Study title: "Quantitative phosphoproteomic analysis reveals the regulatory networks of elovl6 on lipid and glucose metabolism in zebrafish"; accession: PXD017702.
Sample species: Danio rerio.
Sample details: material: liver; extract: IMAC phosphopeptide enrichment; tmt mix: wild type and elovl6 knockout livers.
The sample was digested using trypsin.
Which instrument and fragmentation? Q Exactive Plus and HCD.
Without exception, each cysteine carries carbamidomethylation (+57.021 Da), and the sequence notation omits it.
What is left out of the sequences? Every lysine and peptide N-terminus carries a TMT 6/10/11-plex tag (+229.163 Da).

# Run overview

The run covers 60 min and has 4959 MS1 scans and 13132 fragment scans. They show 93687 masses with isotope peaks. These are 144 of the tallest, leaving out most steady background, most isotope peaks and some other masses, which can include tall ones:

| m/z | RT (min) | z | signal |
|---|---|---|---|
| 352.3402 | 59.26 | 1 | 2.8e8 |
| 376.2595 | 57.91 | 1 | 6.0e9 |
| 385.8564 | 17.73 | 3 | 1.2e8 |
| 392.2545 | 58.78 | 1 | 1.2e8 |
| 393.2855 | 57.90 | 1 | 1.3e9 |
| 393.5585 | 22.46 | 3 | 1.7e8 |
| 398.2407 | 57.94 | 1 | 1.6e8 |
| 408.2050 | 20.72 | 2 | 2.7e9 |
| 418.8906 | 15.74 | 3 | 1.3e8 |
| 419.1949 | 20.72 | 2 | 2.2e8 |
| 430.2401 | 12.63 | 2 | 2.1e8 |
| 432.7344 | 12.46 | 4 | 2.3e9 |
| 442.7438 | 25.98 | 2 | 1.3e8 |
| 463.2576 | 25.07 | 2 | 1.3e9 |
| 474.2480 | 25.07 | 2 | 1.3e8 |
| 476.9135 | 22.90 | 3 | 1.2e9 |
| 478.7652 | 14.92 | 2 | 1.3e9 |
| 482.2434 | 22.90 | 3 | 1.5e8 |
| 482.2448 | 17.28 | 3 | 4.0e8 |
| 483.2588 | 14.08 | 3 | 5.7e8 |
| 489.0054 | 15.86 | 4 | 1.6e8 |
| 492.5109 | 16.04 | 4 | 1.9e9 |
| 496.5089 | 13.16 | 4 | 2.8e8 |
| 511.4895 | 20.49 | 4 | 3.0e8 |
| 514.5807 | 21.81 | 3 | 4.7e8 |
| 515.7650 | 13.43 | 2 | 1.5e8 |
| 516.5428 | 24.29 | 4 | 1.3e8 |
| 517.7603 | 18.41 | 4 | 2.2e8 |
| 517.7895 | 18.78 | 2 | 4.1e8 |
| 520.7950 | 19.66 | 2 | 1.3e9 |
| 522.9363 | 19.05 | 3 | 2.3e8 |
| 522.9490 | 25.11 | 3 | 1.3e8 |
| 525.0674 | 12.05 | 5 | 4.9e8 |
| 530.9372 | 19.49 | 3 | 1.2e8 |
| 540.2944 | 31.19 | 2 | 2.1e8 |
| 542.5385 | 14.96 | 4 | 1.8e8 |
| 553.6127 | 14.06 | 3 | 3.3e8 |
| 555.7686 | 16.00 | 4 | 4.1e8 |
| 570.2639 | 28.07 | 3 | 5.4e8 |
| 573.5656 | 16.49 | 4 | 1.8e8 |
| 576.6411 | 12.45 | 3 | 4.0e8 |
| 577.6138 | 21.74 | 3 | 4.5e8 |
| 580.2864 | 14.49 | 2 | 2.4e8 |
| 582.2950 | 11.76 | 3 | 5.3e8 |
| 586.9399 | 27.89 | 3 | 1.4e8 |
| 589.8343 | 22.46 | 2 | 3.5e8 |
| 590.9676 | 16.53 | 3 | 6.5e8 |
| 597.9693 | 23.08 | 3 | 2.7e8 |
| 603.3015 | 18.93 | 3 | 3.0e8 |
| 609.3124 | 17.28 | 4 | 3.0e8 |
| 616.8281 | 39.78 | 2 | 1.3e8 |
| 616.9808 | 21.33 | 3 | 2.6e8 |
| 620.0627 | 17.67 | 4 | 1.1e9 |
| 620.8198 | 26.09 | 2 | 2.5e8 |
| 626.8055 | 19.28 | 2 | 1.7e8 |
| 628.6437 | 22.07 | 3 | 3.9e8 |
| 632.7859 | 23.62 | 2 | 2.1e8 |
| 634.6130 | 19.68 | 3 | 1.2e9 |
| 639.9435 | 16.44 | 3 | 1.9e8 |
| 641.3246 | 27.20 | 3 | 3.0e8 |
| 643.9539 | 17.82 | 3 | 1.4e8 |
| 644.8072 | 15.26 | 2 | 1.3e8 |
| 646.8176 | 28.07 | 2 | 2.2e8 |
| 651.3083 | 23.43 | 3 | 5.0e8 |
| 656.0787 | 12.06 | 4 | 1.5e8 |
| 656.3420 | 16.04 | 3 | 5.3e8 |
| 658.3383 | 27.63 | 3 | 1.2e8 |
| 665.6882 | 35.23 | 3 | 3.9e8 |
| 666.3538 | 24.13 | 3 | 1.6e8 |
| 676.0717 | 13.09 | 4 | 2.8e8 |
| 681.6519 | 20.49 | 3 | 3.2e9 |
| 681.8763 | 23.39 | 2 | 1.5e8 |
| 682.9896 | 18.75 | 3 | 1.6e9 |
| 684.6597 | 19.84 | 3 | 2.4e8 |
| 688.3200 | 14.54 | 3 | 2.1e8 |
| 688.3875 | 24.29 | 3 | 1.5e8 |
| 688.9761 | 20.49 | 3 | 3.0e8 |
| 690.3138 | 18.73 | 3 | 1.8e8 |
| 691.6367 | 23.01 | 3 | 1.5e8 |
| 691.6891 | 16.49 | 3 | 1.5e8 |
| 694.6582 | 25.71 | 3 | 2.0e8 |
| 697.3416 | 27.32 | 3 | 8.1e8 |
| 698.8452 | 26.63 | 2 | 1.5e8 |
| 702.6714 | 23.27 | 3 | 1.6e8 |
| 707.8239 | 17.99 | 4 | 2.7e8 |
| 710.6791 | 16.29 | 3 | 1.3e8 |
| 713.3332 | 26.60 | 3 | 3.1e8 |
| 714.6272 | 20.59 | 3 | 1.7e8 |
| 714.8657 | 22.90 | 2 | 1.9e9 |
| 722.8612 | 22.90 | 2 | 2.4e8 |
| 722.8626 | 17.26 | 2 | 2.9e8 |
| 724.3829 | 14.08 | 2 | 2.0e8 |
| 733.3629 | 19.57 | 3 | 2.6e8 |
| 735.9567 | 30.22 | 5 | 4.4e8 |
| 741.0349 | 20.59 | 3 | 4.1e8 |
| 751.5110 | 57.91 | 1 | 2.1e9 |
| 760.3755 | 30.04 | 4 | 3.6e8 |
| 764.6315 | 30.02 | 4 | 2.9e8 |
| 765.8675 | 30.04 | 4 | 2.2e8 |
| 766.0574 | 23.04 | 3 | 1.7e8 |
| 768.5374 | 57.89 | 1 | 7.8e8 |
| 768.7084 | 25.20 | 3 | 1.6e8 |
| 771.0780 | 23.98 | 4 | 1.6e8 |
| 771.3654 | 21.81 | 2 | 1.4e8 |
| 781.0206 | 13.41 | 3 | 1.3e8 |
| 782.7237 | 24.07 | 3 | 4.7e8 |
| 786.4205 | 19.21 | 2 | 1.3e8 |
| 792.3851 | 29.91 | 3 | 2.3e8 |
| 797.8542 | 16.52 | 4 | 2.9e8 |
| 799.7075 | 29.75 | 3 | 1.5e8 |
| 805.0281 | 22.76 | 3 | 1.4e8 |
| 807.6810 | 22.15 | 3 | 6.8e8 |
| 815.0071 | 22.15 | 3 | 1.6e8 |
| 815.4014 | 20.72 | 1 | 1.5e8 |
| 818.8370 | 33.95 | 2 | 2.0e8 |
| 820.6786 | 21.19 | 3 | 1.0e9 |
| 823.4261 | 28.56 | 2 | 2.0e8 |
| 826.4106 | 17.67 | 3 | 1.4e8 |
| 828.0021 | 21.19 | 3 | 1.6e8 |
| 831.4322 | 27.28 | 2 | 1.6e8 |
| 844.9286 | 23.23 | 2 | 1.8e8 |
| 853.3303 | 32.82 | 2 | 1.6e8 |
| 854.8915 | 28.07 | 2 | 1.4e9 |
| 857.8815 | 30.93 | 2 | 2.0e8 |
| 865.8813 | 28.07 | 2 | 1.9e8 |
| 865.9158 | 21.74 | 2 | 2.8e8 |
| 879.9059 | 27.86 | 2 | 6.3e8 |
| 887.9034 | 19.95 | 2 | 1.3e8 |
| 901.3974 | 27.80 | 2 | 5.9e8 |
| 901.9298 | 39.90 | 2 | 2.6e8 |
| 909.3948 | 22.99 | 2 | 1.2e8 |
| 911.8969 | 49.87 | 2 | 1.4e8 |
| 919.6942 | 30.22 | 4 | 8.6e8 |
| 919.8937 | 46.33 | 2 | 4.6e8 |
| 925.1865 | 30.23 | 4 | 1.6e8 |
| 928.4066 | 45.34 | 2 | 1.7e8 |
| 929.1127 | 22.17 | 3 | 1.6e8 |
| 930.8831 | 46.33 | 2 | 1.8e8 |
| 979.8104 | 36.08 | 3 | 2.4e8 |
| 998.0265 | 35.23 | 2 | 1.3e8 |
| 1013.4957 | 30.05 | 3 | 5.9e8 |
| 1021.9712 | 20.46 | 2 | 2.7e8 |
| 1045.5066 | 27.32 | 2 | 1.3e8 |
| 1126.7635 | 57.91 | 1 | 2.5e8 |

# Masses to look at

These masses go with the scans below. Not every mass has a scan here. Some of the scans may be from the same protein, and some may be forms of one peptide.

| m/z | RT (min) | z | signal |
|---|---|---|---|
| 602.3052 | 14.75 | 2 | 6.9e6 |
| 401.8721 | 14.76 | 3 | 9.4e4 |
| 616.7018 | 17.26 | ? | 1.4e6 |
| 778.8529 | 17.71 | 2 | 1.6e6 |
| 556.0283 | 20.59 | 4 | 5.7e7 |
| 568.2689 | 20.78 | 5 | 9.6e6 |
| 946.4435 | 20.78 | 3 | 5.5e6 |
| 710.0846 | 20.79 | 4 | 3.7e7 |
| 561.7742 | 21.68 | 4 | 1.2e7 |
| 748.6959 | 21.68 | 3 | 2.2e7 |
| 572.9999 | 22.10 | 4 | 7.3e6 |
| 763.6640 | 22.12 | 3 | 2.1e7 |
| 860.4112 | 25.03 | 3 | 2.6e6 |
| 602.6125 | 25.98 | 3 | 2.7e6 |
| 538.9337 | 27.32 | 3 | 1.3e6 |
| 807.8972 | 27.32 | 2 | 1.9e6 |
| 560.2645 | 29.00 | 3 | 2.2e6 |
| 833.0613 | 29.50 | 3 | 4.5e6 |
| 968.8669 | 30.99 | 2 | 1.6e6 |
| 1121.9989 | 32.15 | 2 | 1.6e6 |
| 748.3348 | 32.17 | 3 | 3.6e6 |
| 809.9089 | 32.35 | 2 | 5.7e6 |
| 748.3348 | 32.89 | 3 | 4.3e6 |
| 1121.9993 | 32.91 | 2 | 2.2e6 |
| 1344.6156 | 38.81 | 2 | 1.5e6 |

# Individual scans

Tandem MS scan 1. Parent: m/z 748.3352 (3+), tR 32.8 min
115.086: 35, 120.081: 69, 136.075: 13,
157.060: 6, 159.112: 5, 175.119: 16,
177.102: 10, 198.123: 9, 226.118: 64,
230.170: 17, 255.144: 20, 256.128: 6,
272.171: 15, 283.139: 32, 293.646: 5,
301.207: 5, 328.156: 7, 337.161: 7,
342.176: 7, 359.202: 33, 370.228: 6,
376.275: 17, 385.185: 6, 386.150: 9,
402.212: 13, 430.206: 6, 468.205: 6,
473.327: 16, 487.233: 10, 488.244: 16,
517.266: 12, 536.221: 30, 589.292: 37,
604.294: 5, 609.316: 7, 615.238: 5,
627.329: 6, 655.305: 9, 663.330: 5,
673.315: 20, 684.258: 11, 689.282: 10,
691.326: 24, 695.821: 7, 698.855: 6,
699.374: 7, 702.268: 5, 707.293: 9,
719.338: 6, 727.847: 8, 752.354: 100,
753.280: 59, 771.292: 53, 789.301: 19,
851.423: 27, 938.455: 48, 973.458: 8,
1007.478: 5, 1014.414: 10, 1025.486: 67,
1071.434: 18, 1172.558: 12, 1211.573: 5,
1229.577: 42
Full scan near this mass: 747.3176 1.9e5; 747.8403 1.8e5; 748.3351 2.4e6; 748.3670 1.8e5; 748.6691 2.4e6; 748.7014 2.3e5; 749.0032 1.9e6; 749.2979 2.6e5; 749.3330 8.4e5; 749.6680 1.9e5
Fragment ions:
175.119  y1
272.171  y2
359.202  y3
488.244  y4
589.292  y5
752.354  y6
851.423  y7
938.455  y8
1025.486  y9
1172.558  y10
1229.577  y11
727.847  y13 2+
301.207  b1
468.205  b2
615.238  b3
702.268  b4
789.301  b5
1014.414  b7
1071.434  b8
255.144  y2-NH3
342.176  y3-NH3
1007.478  y9-H2O
1211.573  y11-H2O
719.338  y13-NH3 2+
370.228  b2-H3PO4
517.266  b3-H3PO4
604.294  b4-H3PO4
684.258  b4-H2O
691.326  b5-H3PO4
771.292  b5-H2O
973.458  b8-H3PO4
198.123  int. PQ-CO
226.118  int. PQ
283.139  int. PQG
430.206  int. PQGF
120.081  Imm-F
136.075  Imm-Y
230.170  cleaved tag
Assignment: AS[Phospho]M[Oxidation]SSPQGFSSVYTESPR
Estimated confidence: 99%

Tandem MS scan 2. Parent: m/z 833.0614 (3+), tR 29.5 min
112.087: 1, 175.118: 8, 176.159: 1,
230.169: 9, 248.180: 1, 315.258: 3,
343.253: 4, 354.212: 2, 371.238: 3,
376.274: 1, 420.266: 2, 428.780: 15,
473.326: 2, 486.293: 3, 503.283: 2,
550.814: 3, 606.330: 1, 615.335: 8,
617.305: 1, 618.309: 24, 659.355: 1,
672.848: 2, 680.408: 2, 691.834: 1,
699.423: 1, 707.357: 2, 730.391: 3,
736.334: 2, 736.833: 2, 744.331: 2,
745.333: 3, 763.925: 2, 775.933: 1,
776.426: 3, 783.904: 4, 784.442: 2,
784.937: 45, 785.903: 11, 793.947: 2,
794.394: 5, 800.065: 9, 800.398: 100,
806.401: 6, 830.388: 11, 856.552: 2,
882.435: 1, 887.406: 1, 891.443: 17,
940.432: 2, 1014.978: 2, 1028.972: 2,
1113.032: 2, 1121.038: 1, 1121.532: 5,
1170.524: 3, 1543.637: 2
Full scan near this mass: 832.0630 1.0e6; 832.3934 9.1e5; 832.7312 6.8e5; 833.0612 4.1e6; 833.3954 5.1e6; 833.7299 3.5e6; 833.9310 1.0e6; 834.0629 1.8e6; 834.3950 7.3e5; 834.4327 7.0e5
Fragment ions:
175.118  y1
371.238  y3
856.552  y5
428.780  y5 2+
486.293  y6 2+
550.814  y7 2+
615.335  y8 2+
672.848  y9 2+
940.432  y14 2+
343.253  b1
503.283  b2
618.309  b3
830.388  b5
887.406  b6
354.212  y3-NH3
420.266  y5-NH3 2+
606.330  y8-H2O 2+
707.357  y10-H3PO4 2+
891.443  y14-H3PO4 2+
1028.972  y16-H3PO4 2+
1170.524  b9-H3PO4
1543.637  b12-H3PO4
1014.978  b14-H3PO4 2+
1113.032  b16-H3PO4 2+
315.258  a1
800.398  precursor-H3PO4 3+
730.391  int. EDQK
112.087  Imm-R-NH3
230.169  cleaved tag
Assignment: ICDPDGVS[Phospho]DEEDQKPVR
Estimated confidence: 99%

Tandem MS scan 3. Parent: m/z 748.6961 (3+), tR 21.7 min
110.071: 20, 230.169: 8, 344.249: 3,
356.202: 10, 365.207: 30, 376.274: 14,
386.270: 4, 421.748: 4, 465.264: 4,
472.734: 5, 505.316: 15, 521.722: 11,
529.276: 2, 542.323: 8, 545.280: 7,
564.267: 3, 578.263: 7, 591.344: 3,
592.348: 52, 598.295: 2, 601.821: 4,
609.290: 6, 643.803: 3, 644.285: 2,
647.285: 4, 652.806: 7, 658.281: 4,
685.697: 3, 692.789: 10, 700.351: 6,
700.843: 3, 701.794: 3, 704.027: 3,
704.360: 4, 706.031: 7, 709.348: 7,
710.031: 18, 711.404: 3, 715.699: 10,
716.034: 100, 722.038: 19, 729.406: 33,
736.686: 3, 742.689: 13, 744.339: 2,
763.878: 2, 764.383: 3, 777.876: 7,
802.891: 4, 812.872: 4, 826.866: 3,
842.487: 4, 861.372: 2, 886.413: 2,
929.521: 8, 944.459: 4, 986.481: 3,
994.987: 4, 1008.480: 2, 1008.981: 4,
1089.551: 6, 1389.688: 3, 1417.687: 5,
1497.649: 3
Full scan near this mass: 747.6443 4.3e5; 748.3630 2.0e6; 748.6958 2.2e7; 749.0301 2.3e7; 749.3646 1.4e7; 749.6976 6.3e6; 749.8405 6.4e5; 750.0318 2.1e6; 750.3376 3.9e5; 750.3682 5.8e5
Fragment ions:
376.274  y1
505.316  y2
592.348  y3
729.406  y4
365.207  y4 2+
842.487  y5
421.748  y5 2+
929.521  y6
465.264  y6 2+
1089.551  y7
545.280  y7 2+
601.821  y8 2+
802.891  y12 2+
386.270  b1
521.722  b7 2+
578.263  b8 2+
658.281  b9 2+
701.794  b10 2+
826.866  b12 2+
356.202  y4-H2O 2+
542.323  b3-H3PO4
944.459  b7-H3PO4
472.734  b7-H3PO4 2+
529.276  b8-H3PO4 2+
609.290  b9-H3PO4 2+
652.806  b10-H3PO4 2+
692.789  b10-H2O 2+
1417.687  b11-H3PO4
1497.649  b11-H2O
709.348  b11-H3PO4 2+
777.876  b12-H3PO4 2+
861.372  b13-H2O 2+
716.034  precursor-H3PO4 3+
742.689  precursor-H2O 3+
110.071  Imm-H
230.169  cleaved tag
Assignment: RSS[Phospho]GSEEICSLHSEK
Estimated confidence: 60%
Alternatives: RS[Phospho]SGSEEICSLHSEK (25%); RSSGS[Phospho]EEICSLHSEK (10%)
Same sequence; the site is what is uncertain.

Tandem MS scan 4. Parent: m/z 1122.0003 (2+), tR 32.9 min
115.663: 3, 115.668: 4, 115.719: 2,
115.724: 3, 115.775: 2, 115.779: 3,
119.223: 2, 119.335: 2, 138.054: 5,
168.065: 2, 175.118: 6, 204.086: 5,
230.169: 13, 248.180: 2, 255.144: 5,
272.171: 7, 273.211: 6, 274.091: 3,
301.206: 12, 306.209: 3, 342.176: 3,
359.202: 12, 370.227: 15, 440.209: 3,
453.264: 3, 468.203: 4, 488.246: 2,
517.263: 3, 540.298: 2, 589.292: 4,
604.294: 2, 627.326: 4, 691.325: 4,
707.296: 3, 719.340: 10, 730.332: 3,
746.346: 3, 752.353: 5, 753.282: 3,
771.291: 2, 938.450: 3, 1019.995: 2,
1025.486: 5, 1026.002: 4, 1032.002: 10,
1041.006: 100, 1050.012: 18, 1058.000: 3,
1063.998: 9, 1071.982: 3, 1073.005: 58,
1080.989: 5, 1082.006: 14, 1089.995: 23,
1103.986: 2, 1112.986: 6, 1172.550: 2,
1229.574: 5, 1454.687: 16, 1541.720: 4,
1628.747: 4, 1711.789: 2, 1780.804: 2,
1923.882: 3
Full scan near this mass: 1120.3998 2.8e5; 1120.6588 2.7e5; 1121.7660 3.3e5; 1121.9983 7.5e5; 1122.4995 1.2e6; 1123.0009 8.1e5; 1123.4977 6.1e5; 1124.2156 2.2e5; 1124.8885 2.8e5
Same neutral mass as scan 1, in a different charge state and at about the same time. The peaks in common include scan 1's y3, y4, y5, y6, y8, y9, y10 and y11.
Fragment ions:
175.118  y1
272.171  y2
359.202  y3
488.246  y4
589.292  y5
752.353  y6
938.450  y8
1025.486  y9
1172.550  y10
1229.574  y11
1454.687  y13
1541.720  y14
1628.747  y15
301.206  b1
468.203  b2
255.144  y2-NH3
342.176  y3-NH3
719.340  y13-NH3 2+
1711.789  y16-CH4SO
370.227  b2-H3PO4
517.263  b3-H3PO4
604.294  b4-H3PO4
691.325  b5-H3PO4
771.291  b5-H2O
273.211  a1
440.209  a2
1073.005  precursor-H3PO4 2+
1089.995  precursor-CH4SO 2+
1112.986  precursor-H2O 2+
230.169  cleaved tag
Assignment: AS[Phospho]M[Oxidation]SSPQGFSSVYTESPR
Estimated confidence: 99%

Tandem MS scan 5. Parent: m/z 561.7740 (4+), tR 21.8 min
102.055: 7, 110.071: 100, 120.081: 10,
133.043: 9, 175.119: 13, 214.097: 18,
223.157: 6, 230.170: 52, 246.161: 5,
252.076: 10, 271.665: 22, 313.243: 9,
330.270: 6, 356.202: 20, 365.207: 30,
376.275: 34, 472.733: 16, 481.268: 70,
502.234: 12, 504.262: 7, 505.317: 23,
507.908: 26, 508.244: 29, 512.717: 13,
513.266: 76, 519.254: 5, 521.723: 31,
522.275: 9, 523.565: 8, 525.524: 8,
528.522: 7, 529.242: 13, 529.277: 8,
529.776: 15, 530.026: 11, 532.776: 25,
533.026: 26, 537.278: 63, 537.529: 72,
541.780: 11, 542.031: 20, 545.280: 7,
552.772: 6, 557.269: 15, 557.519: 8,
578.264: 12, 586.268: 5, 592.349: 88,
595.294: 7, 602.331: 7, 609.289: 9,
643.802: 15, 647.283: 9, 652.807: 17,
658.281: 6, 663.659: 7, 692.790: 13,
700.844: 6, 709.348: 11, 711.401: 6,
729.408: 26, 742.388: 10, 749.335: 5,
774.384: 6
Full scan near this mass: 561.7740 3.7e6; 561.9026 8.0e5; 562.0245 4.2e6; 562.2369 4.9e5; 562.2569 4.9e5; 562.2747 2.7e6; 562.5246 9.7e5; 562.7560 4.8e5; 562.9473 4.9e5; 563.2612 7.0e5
Fragment ions:
376.275  y1
505.317  y2
592.349  y3
729.408  y4
365.207  y4 2+
545.280  y7 2+
774.384  y11 2+
521.723  b7 2+
578.264  b8 2+
658.281  b9 2+
711.401  y4-H2O
356.202  y4-H2O 2+
271.665  b3-H3PO4 2+
472.733  b7-H3PO4 2+
512.717  b7-H2O 2+
529.277  b8-H3PO4 2+
609.289  b9-H3PO4 2+
652.807  b10-H3PO4 2+
692.790  b10-H2O 2+
709.348  b11-H3PO4 2+
749.335  b11-H2O 2+
537.278  precursor-H3PO4 4+
557.269  precursor-H2O 4+
557.519  precursor-NH3 4+
102.055  Imm-E
110.071  Imm-H
133.043  Imm-C(cam)
230.170  cleaved tag
537.529  precursor-H3PO4 4+ iso1
Assignment: RSS[Phospho]GSEEICSLHSEK
Estimated confidence: 65%
Alternatives: RS[Phospho]SGSEEICSLHSEK (30%); RSSGS[Phospho]EEICSLHSEK (5%)
Same sequence; the site is what is uncertain.

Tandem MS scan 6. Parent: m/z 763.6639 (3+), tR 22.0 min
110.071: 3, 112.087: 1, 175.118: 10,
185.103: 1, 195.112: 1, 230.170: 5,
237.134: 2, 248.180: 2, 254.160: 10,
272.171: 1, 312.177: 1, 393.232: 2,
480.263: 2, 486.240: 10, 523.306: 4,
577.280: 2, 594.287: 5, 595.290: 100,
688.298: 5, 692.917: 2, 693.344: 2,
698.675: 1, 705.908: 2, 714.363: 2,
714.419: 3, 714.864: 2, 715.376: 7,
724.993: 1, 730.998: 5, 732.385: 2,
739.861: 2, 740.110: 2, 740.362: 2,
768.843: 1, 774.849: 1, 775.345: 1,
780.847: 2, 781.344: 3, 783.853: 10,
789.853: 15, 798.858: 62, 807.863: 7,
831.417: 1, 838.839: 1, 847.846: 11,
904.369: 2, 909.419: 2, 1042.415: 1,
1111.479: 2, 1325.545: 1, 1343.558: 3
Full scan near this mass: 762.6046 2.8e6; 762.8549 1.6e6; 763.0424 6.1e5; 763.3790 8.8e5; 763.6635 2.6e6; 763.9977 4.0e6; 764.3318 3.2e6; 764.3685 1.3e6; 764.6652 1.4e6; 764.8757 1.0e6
Fragment ions:
175.118  y1
312.177  y2
486.240  y4
688.298  y6
904.369  y8
847.846  y14 2+
393.232  b1
480.263  b2
595.290  b3
1343.558  y12-H3PO4
798.858  y14-H3PO4 2+
838.839  y14-H2O 2+
577.280  b3-H2O
831.417  b5-NH3
730.998  precursor-H3PO4 3+
254.160  int. PR
110.071  Imm-H
112.087  Imm-R-NH3
230.170  cleaved tag
Assignment: YSDPRPWSS[Phospho]TDSDSSHR
Estimated confidence: 60%
Alternatives: YSDPRPWS[Phospho]STDSDSSHR (35%)
Same sequence; the site is what is uncertain.

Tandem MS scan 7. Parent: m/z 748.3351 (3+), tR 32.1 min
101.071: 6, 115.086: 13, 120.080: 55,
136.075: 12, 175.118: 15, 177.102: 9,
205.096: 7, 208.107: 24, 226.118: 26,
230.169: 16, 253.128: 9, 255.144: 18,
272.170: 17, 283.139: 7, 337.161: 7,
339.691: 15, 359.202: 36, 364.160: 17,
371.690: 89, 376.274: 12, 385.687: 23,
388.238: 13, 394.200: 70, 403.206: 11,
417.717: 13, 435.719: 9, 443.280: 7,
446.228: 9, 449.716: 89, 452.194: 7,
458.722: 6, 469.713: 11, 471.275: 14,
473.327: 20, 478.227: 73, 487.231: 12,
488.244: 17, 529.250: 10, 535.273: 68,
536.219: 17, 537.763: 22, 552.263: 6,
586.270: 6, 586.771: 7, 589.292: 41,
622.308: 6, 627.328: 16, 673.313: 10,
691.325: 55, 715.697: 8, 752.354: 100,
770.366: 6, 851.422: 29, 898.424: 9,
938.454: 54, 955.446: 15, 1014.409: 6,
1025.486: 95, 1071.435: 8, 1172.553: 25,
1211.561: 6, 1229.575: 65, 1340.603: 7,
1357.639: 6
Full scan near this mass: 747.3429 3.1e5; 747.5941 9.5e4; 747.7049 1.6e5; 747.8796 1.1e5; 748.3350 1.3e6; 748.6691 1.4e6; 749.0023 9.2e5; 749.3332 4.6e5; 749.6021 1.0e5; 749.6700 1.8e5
Same precursor as scan 1. A modification may sit on another residue here, which would move the fragments between the two sites. Recurring here: scan 1's y4, y5, y6, y7, y8, y9, y10 and y11.
Fragment ions:
175.118  y1
272.170  y2
359.202  y3
488.244  y4
589.292  y5
752.354  y6
851.422  y7
938.454  y8
1025.486  y9
1172.553  y10
1229.575  y11
1357.639  y12
388.238  b2
535.273  b3
622.308  b4
1014.409  b7
1071.435  b8
255.144  y2-NH3
1211.561  y11-H2O
1340.603  y12-NH3
471.275  b3-CH4SO
691.325  b5-H3PO4
177.102  int. GF-CO
205.096  int. GF
226.118  int. PQ
283.139  int. PQG
101.071  Imm-Q
120.080  Imm-F
136.075  Imm-Y
230.169  cleaved tag
Assignment: ASM[Oxidation]SS[Phospho]PQGFSSVYTESPR
Estimated confidence: 95%

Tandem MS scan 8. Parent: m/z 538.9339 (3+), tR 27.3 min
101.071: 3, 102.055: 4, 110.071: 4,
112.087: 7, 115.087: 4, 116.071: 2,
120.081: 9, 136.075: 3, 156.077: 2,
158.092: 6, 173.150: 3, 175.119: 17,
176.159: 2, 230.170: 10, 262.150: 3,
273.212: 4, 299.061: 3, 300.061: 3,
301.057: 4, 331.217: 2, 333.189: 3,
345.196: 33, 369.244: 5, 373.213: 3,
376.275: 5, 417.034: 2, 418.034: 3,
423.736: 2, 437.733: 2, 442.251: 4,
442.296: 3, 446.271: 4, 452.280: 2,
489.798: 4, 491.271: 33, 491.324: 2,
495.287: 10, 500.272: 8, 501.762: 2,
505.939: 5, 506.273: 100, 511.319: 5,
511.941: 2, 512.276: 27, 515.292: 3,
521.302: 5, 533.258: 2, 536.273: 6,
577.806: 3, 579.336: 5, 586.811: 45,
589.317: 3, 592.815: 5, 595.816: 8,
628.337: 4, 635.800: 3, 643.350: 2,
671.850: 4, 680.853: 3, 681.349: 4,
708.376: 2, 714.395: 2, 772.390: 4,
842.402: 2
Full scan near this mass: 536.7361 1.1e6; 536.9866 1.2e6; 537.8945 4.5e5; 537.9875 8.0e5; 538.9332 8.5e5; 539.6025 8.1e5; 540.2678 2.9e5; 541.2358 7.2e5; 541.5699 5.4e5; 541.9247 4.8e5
Fragment ions:
175.119  y1
262.150  y2
333.189  y3
446.271  y4
635.800  y10 2+
345.196  b1
442.251  b2
589.317  b3
373.213  b4 2+
437.733  b5 2+
501.762  b6 2+
158.092  y1-NH3
515.292  y5-H3PO4
643.350  y6-H3PO4
772.390  y7-H3PO4
586.811  y10-H3PO4 2+
536.273  b7-H3PO4 2+
592.815  b8-H3PO4 2+
628.337  b9-H3PO4 2+
671.850  b10-H3PO4 2+
506.273  precursor-H3PO4 3+
533.258  precursor-NH3 3+
101.071  Imm-Q
102.055  Imm-E
112.087  Imm-R-NH3
120.081  Imm-F
230.170  cleaved tag
Assignment: DPFREQS[Phospho]LASR
Estimated confidence: 99%

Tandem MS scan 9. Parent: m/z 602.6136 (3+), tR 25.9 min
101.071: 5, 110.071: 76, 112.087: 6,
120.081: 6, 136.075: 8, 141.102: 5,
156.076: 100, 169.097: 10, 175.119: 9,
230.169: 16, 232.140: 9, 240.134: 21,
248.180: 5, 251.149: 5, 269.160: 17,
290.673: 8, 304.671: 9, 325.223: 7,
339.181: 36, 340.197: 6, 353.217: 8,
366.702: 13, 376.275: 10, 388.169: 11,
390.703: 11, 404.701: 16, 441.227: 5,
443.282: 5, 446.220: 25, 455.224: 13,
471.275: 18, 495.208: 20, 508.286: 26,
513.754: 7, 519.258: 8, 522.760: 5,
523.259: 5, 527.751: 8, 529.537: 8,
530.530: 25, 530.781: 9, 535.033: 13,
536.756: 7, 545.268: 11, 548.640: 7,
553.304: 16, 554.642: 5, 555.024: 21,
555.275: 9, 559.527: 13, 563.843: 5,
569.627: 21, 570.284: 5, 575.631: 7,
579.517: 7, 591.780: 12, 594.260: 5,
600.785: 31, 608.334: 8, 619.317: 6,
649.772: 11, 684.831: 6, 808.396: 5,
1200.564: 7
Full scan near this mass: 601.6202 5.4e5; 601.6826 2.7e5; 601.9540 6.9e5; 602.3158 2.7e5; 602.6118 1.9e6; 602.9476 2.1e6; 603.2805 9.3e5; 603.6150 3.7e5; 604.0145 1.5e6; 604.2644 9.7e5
Fragment ions:
156.076  y1
269.160  y2
340.197  y3
508.286  y5
471.275  b3
608.334  b4
304.671  b4 2+
388.169  b5 2+
649.772  b9 2+
251.149  y2-H2O
619.317  y6-NH3
339.181  b5-H3PO4 2+
808.396  b6-H3PO4
404.701  b6-H3PO4 2+
455.224  b7-H3PO4 2+
495.208  b7-H2O 2+
536.756  b8-H3PO4 2+
1200.564  b9-H3PO4
600.785  b9-H3PO4 2+
684.831  b11-H3PO4 2+
443.282  a3
141.102  int. PA-CO
169.097  int. PA
240.134  int. PAA
353.217  int. PAAL
101.071  Imm-Q
110.071  Imm-H
136.075  Imm-Y
230.169  cleaved tag
Assignment: GPSHS[Phospho]MTYQPAALH
Estimated confidence: 99%

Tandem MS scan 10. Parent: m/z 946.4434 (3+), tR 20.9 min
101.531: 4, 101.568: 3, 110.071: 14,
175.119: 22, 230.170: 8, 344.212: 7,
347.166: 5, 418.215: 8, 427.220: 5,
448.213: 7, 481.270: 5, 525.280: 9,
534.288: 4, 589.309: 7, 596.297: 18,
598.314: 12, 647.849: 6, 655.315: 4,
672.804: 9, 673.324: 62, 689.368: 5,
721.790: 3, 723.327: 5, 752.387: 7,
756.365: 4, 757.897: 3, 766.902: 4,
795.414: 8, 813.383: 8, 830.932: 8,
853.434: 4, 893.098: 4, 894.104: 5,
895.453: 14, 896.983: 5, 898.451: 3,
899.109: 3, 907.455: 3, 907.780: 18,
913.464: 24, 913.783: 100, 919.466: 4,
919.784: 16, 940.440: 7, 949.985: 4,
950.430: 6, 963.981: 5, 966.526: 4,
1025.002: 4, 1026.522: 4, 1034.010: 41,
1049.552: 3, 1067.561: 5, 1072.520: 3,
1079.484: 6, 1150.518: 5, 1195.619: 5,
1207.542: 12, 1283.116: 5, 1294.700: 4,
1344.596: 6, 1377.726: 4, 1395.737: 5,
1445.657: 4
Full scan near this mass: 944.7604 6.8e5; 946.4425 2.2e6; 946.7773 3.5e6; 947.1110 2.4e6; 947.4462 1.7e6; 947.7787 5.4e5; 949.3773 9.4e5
Fragment ions:
175.119  y1
347.166  y3
448.213  y4
673.324  y6
721.790  y13 2+
344.212  b1
481.270  b2
596.297  b3
752.387  b5
853.434  b6
427.220  b6 2+
966.526  b7
1067.561  b8
534.288  b8 2+
1195.619  b9
598.314  b9 2+
1294.700  b10
647.849  b10 2+
1395.737  b11
766.902  b12 2+
795.414  b13 2+
830.932  b14 2+
895.453  b15 2+
963.981  b16 2+
655.315  y6-H2O
756.365  y7-H3PO4
813.383  y8-H3PO4
1079.484  y10-H3PO4
1150.518  y11-H3PO4
1207.542  y12-H3PO4
1344.596  y13-H3PO4
672.804  y13-H3PO4 2+
1445.657  y14-H3PO4
723.327  y14-H3PO4 2+
1072.520  y21-H3PO4 2+
418.215  b6-H2O 2+
1049.552  b8-H2O
525.280  b8-H2O 2+
589.309  b9-H2O 2+
1377.726  b11-H2O
689.368  b11-H2O 2+
757.897  b12-H2O 2+
1034.010  b18-H3PO4 2+
1283.116  b23-H3PO4 2+
913.783  precursor-H3PO4 3+
940.440  precursor-H2O 3+
110.071  Imm-H
230.170  cleaved tag
Assignment: NHDGVTLTQVTHGAEHGT[Phospho]PQTGDR
Estimated confidence: 99%

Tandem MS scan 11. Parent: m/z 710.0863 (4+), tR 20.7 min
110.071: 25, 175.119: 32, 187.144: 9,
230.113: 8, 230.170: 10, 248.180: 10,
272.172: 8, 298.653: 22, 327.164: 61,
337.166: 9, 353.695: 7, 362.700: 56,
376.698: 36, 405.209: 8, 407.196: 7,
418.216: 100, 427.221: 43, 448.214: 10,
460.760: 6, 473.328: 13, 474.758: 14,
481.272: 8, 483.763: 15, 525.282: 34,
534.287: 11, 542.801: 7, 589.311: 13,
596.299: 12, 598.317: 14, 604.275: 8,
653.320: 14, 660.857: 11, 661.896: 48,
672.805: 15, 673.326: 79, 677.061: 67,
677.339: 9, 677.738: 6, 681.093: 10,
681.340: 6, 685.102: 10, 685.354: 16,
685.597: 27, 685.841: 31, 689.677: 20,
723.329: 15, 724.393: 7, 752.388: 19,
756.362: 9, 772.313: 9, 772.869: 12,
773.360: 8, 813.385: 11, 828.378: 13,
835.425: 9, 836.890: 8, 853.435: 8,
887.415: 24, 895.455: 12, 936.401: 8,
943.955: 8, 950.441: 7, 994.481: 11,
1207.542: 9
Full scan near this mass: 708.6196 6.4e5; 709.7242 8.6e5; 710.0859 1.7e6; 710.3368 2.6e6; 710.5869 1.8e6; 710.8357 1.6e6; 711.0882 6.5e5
Same neutral mass as scan 10, in a different charge state and at about the same time. Recurring here: scan 10's b6, b6 2+, b8 2+, b9 2+, b15 2+, y1, y4 and y6.
Fragment ions:
175.119  y1
448.214  y4
673.326  y6
337.166  y6 2+
772.313  y14 2+
936.401  y17 2+
481.272  b2
596.299  b3
298.653  b3 2+
653.320  b4
327.164  b4 2+
752.388  b5
376.698  b5 2+
853.435  b6
427.221  b6 2+
483.763  b7 2+
534.287  b8 2+
598.317  b9 2+
895.455  b15 2+
756.362  y7-H3PO4
813.385  y8-H3PO4
407.196  y8-H3PO4 2+
950.441  y9-H3PO4
1207.542  y12-H3PO4
604.275  y12-H3PO4 2+
672.805  y13-H3PO4 2+
723.329  y14-H3PO4 2+
772.869  y15-H3PO4 2+
836.890  y16-H3PO4 2+
887.415  y17-H3PO4 2+
943.955  y18-H3PO4 2+
994.481  y19-H3PO4 2+
835.425  b6-H2O
418.216  b6-H2O 2+
474.758  b7-H2O 2+
525.282  b8-H2O 2+
589.311  b9-H2O 2+
724.393  a5
230.113  int. TQ
110.071  Imm-H
230.170  cleaved tag
Assignment: NHDGVTLTQVTHGAEHGT[Phospho]PQTGDR
Estimated confidence: 99%

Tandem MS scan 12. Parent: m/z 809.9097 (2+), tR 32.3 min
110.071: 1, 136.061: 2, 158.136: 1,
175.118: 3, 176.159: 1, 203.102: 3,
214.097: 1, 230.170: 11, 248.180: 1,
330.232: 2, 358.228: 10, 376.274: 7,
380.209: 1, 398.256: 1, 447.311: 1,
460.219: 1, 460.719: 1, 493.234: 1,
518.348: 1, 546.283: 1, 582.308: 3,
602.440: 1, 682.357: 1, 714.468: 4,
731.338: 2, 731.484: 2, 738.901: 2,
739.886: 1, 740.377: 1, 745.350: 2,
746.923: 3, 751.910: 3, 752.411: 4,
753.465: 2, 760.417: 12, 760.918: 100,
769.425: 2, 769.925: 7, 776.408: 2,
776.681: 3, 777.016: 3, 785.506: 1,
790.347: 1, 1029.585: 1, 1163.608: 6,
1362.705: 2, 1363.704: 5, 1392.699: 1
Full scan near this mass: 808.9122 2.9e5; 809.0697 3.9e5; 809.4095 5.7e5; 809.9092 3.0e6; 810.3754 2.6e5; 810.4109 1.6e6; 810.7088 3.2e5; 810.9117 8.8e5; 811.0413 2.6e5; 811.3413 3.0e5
Fragment ions: -
Assignment: unidentified

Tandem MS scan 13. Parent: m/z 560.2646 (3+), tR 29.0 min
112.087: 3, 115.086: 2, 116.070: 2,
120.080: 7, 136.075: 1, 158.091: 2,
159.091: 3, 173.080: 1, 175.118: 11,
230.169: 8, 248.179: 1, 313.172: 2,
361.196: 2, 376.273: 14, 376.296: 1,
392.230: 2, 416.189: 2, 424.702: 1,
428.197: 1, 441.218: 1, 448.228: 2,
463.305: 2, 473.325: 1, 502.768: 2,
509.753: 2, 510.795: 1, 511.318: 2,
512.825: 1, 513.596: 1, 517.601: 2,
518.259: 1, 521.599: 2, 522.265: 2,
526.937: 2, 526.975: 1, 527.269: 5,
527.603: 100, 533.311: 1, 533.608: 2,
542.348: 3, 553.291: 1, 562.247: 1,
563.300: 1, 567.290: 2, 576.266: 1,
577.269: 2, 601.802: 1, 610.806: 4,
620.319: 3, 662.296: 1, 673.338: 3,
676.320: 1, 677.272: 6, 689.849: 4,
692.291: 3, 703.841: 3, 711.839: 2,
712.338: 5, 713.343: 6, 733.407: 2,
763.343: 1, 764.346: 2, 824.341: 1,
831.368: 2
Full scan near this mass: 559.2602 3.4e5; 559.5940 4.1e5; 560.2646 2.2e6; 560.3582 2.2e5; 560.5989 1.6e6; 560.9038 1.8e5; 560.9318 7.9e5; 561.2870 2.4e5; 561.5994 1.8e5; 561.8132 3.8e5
Fragment ions:
175.118  y1
361.196  y2
448.228  y3
577.269  y4
692.291  y5
424.702  y6 2+
509.753  y8 2+
158.091  y1-NH3
831.368  y6-NH3
416.189  y6-NH3 2+
563.300  b3-H3PO4
620.319  b4-H3PO4
733.407  b5-H3PO4
502.768  b7-H3PO4 2+
567.290  b8-H3PO4 2+
610.806  b9-H3PO4 2+
703.841  b10-H3PO4 2+
527.603  precursor-H3PO4 3+
112.087  Imm-R-NH3
136.075  Imm-Y
159.091  Imm-W
230.169  cleaved tag
Assignment: T[Phospho]YSGIRDESWR
Estimated confidence: 50%
Alternatives: TYS[Phospho]GIRDESWR (50%)
Same sequence; the site is what is uncertain.

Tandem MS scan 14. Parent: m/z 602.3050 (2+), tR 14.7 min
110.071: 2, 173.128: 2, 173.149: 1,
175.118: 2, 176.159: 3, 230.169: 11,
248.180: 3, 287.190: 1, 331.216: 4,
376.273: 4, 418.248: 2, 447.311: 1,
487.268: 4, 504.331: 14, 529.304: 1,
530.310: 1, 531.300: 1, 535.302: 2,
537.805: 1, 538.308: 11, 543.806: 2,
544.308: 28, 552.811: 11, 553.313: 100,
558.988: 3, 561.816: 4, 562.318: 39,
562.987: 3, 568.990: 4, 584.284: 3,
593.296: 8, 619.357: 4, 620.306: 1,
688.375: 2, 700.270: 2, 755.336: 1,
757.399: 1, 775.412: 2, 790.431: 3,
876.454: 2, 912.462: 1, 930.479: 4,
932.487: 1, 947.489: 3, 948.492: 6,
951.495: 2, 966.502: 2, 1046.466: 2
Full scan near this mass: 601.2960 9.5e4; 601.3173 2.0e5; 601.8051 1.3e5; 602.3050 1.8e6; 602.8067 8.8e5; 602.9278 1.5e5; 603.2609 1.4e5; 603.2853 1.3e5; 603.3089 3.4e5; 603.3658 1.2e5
Fragment ions:
376.273  y1
447.311  y2
504.331  y3
619.357  y4
331.216  b1
418.248  b2
700.270  b4
688.375  y5-H3PO4
775.412  y6-H3PO4
487.268  b3-H3PO4
553.313  precursor-H3PO4 2+
593.296  precursor-H2O 2+
230.169  cleaved tag
Assignment: TSS[Phospho]DGAK
Estimated confidence: 95%

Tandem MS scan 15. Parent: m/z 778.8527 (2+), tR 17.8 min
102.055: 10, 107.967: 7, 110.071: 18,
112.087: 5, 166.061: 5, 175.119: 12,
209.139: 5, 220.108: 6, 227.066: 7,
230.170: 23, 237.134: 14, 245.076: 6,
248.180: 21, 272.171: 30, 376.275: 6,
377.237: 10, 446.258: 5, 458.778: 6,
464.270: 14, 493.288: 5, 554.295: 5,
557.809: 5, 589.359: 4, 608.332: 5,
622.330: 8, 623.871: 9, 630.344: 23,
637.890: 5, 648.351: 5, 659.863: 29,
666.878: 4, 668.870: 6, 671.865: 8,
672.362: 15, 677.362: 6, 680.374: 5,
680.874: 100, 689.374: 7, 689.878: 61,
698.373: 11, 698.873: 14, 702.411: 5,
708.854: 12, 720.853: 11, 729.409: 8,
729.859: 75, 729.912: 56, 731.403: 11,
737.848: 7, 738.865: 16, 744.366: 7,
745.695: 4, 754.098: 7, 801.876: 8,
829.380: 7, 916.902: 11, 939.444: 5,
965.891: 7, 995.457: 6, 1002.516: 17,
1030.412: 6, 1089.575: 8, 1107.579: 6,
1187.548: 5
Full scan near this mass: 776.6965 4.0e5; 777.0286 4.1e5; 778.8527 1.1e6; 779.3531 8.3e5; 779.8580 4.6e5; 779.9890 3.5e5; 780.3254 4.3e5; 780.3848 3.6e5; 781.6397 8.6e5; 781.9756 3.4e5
Fragment ions:
175.119  y1
272.171  y2
829.380  y6
377.237  b1
464.270  b2
731.403  y6-H3PO4
995.457  y8-H3PO4
446.258  b2-H2O
630.344  b4-H3PO4
1187.548  b8-H3PO4
729.859  precursor-H3PO4 2+
110.071  Imm-H
112.087  Imm-R-NH3
230.170  cleaved tag
Assignment: FSPS[Phospho]PRHS[Phospho]PR
Estimated confidence: 80%
Alternatives: another sequence or form (20%)

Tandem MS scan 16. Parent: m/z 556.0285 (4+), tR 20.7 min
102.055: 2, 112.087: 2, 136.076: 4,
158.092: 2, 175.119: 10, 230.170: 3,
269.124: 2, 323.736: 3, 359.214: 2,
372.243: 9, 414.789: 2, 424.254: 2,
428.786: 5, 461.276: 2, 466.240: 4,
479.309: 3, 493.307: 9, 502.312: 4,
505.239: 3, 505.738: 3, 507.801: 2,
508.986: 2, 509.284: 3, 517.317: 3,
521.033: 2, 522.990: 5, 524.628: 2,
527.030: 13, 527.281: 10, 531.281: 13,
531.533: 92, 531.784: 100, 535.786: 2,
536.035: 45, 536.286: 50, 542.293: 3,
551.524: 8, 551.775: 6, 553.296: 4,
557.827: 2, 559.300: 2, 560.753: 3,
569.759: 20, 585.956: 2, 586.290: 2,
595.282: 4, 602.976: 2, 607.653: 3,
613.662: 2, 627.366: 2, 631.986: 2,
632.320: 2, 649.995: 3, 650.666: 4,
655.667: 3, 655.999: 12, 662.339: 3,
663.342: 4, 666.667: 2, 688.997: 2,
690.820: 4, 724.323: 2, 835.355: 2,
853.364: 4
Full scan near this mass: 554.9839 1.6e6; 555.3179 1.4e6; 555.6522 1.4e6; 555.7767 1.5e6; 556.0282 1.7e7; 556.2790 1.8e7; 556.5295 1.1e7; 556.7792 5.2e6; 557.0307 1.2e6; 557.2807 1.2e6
Fragment ions:
175.119  y1
466.240  y3
595.282  y4
724.323  y5
853.364  y6
505.239  y7 2+
569.759  y8 2+
690.820  y10 2+
542.293  b5 2+
585.956  b10 3+
158.092  y1-NH3
835.355  y6-H2O
560.753  y8-H2O 2+
372.243  b3-H3PO4 2+
428.786  b4-H3PO4 2+
493.307  b5-H3PO4 2+
557.827  b6-H3PO4 2+
531.533  precursor-H3PO4 4+
551.524  precursor-H2O 4+
551.775  precursor-NH3 4+
102.055  Imm-E
112.087  Imm-R-NH3
136.076  Imm-Y
230.170  cleaved tag
505.738  y7 2+ iso1
531.784  precursor-H3PO4 4+ iso1
586.290  b10 3+ iso1
Assignment: S[Phospho]KSIEEREEEYQR
Estimated confidence: 55%
Alternatives: SKS[Phospho]IEEREEEYQR (45%)
Same sequence; the site is what is uncertain.

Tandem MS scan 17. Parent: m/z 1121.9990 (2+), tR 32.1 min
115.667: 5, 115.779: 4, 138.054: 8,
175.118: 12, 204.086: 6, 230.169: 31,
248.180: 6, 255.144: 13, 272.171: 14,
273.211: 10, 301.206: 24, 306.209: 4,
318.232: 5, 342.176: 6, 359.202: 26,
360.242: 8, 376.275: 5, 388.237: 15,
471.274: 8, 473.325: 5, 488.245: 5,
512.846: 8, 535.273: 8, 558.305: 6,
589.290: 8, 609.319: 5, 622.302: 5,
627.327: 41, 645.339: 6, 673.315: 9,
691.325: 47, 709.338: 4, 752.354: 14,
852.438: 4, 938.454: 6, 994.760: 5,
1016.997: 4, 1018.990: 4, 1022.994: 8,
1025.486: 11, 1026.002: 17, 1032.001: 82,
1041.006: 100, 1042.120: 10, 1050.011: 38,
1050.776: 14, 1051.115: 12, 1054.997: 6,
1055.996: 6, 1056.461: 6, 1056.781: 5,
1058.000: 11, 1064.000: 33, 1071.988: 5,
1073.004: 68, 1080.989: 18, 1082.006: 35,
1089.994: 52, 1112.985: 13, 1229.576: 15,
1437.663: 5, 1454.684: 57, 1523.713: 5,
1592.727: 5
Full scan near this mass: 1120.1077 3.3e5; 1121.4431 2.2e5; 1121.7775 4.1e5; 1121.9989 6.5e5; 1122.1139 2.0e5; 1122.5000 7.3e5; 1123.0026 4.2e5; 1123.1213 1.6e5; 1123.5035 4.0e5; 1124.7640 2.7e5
Same neutral mass as scan 7, at another charge and at about the same time. The peaks in common include that scan's y2, y3, y4, y5, y6, y8, y9 and y11.
Fragment ions:
175.118  y1
272.171  y2
359.202  y3
488.245  y4
589.290  y5
752.354  y6
938.454  y8
1025.486  y9
1229.576  y11
1454.684  y13
301.206  b1
388.237  b2
535.273  b3
622.302  b4
255.144  y2-NH3
342.176  y3-NH3
1437.663  y13-NH3
1523.713  y14-H3PO4
471.274  b3-CH4SO
558.305  b4-CH4SO
691.325  b5-H3PO4
273.211  a1
360.242  a2
1073.004  precursor-H3PO4 2+
1089.994  precursor-CH4SO 2+
1112.985  precursor-H2O 2+
230.169  cleaved tag
Assignment: ASM[Oxidation]SS[Phospho]PQGFSSVYTESPR
Estimated confidence: 99%

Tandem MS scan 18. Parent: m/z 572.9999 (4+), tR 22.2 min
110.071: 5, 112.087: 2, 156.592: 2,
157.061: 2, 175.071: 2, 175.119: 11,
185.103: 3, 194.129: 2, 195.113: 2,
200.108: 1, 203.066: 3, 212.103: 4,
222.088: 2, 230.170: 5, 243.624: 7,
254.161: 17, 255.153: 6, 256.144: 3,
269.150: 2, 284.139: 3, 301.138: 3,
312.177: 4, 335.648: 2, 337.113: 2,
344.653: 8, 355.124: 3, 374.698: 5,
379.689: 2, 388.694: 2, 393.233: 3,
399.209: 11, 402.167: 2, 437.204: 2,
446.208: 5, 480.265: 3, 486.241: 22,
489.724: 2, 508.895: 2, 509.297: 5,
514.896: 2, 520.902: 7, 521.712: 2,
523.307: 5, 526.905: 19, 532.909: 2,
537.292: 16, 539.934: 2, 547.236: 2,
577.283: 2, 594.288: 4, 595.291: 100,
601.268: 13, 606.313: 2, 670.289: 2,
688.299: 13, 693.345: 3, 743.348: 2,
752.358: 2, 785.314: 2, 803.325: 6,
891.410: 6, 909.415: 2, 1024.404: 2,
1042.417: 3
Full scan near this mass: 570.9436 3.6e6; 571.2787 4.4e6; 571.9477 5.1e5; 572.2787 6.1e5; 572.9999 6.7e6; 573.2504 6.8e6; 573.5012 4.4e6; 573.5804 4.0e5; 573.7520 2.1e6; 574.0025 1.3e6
Fragment ions:
175.119  y1
312.177  y2
156.592  y2 2+
399.209  y3
200.108  y3 2+
486.241  y4
243.624  y4 2+
601.268  y5
301.138  y5 2+
688.299  y6
344.653  y6 2+
803.325  y7
402.167  y7 2+
393.233  b1
480.265  b2
595.291  b3
670.289  y6-H2O
335.648  y6-H2O 2+
785.314  y7-H2O
577.283  b3-H2O
752.358  b11-H3PO4 2+
157.061  int. SS-H2O
175.071  int. SS
203.066  int. SD
254.161  int. PR
256.144  int. PW-CO
284.139  int. PW
537.292  int. PRPW
110.071  Imm-H
112.087  Imm-R-NH3
230.170  cleaved tag
Assignment: YSDPRPWS[Phospho]STDSDSSHR
Estimated confidence: 45%
Alternatives: YSDPRPWSS[Phospho]TDSDSSHR (35%); YSDPRPWSST[Phospho]DSDSSHR (15%)
Same sequence; the site is what is uncertain.

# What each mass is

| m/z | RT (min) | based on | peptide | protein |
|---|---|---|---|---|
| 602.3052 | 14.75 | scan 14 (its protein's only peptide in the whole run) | TSS[Phospho]DGAK | si:ch73-335l21.1 (rests on one peptide) |
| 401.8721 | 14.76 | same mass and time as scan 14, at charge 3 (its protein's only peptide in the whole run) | TSS[Phospho]DGAK | si:ch73-335l21.1 (rests on one peptide) |
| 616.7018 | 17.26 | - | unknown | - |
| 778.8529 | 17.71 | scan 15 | FSPS[Phospho]PRHS[Phospho]PR (uncertain) | slain2, if the peptide is right |
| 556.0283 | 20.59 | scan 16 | S[Phospho]KSIEEREEEYQR (site uncertain) | r3hdm1 |
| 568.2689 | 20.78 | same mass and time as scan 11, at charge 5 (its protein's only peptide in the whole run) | NHDGVTLTQVTHGAEHGT[Phospho]PQTGDR | pacsin1b (rests on one peptide) |
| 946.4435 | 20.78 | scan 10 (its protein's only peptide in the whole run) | NHDGVTLTQVTHGAEHGT[Phospho]PQTGDR | pacsin1b (rests on one peptide) |
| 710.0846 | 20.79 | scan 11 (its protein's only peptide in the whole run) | NHDGVTLTQVTHGAEHGT[Phospho]PQTGDR | pacsin1b (rests on one peptide) |
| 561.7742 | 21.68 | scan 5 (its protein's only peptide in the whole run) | RSS[Phospho]GSEEICSLHSEK (site uncertain) | trim35-20 (rests on one peptide) |
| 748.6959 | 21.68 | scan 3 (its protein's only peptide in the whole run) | RSS[Phospho]GSEEICSLHSEK (site uncertain) | trim35-20 (rests on one peptide) |
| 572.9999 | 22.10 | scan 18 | YSDPRPWS[Phospho]STDSDSSHR (site uncertain) | r3hdm1 |
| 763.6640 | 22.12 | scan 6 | YSDPRPWSS[Phospho]TDSDSSHR (site uncertain) | r3hdm1 |
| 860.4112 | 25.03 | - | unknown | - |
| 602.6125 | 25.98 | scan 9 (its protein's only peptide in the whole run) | GPSHS[Phospho]MTYQPAALH | cldn2 (rests on one peptide) |
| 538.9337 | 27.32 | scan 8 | DPFREQS[Phospho]LASR | hspb8 |
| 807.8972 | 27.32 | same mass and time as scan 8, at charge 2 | DPFREQS[Phospho]LASR | hspb8 |
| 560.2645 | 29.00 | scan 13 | T[Phospho]YSGIRDESWR (site uncertain) | slain2 |
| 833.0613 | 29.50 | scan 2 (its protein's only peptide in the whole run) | ICDPDGVS[Phospho]DEEDQKPVR | cramp1 (rests on one peptide) |
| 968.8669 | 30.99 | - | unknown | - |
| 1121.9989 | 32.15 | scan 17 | ASM[Oxidation]SS[Phospho]PQGFSSVYTESPR | hspb8 |
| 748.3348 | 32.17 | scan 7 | ASM[Oxidation]SS[Phospho]PQGFSSVYTESPR | hspb8 |
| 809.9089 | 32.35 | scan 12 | unknown | - |
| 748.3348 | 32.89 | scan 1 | AS[Phospho]M[Oxidation]SSPQGFSSVYTESPR | hspb8 |
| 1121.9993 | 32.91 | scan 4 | AS[Phospho]M[Oxidation]SSPQGFSSVYTESPR | hspb8 |
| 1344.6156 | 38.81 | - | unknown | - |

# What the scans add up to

- Scans 1, 4, 7, 8 and 17: 2 peptides of Heat shock protein beta-8 (hspb8, Q6PFS1). These scans cover residues 18-28 and 74-91 of its 216 residues.
- Scans 6, 16 and 18: 2 peptides of R3H domain-containing protein 1 isoform X1 (r3hdm1, A0AC58IGU8). These scans cover residues 287-299 and 356-372 of its 1142 residues.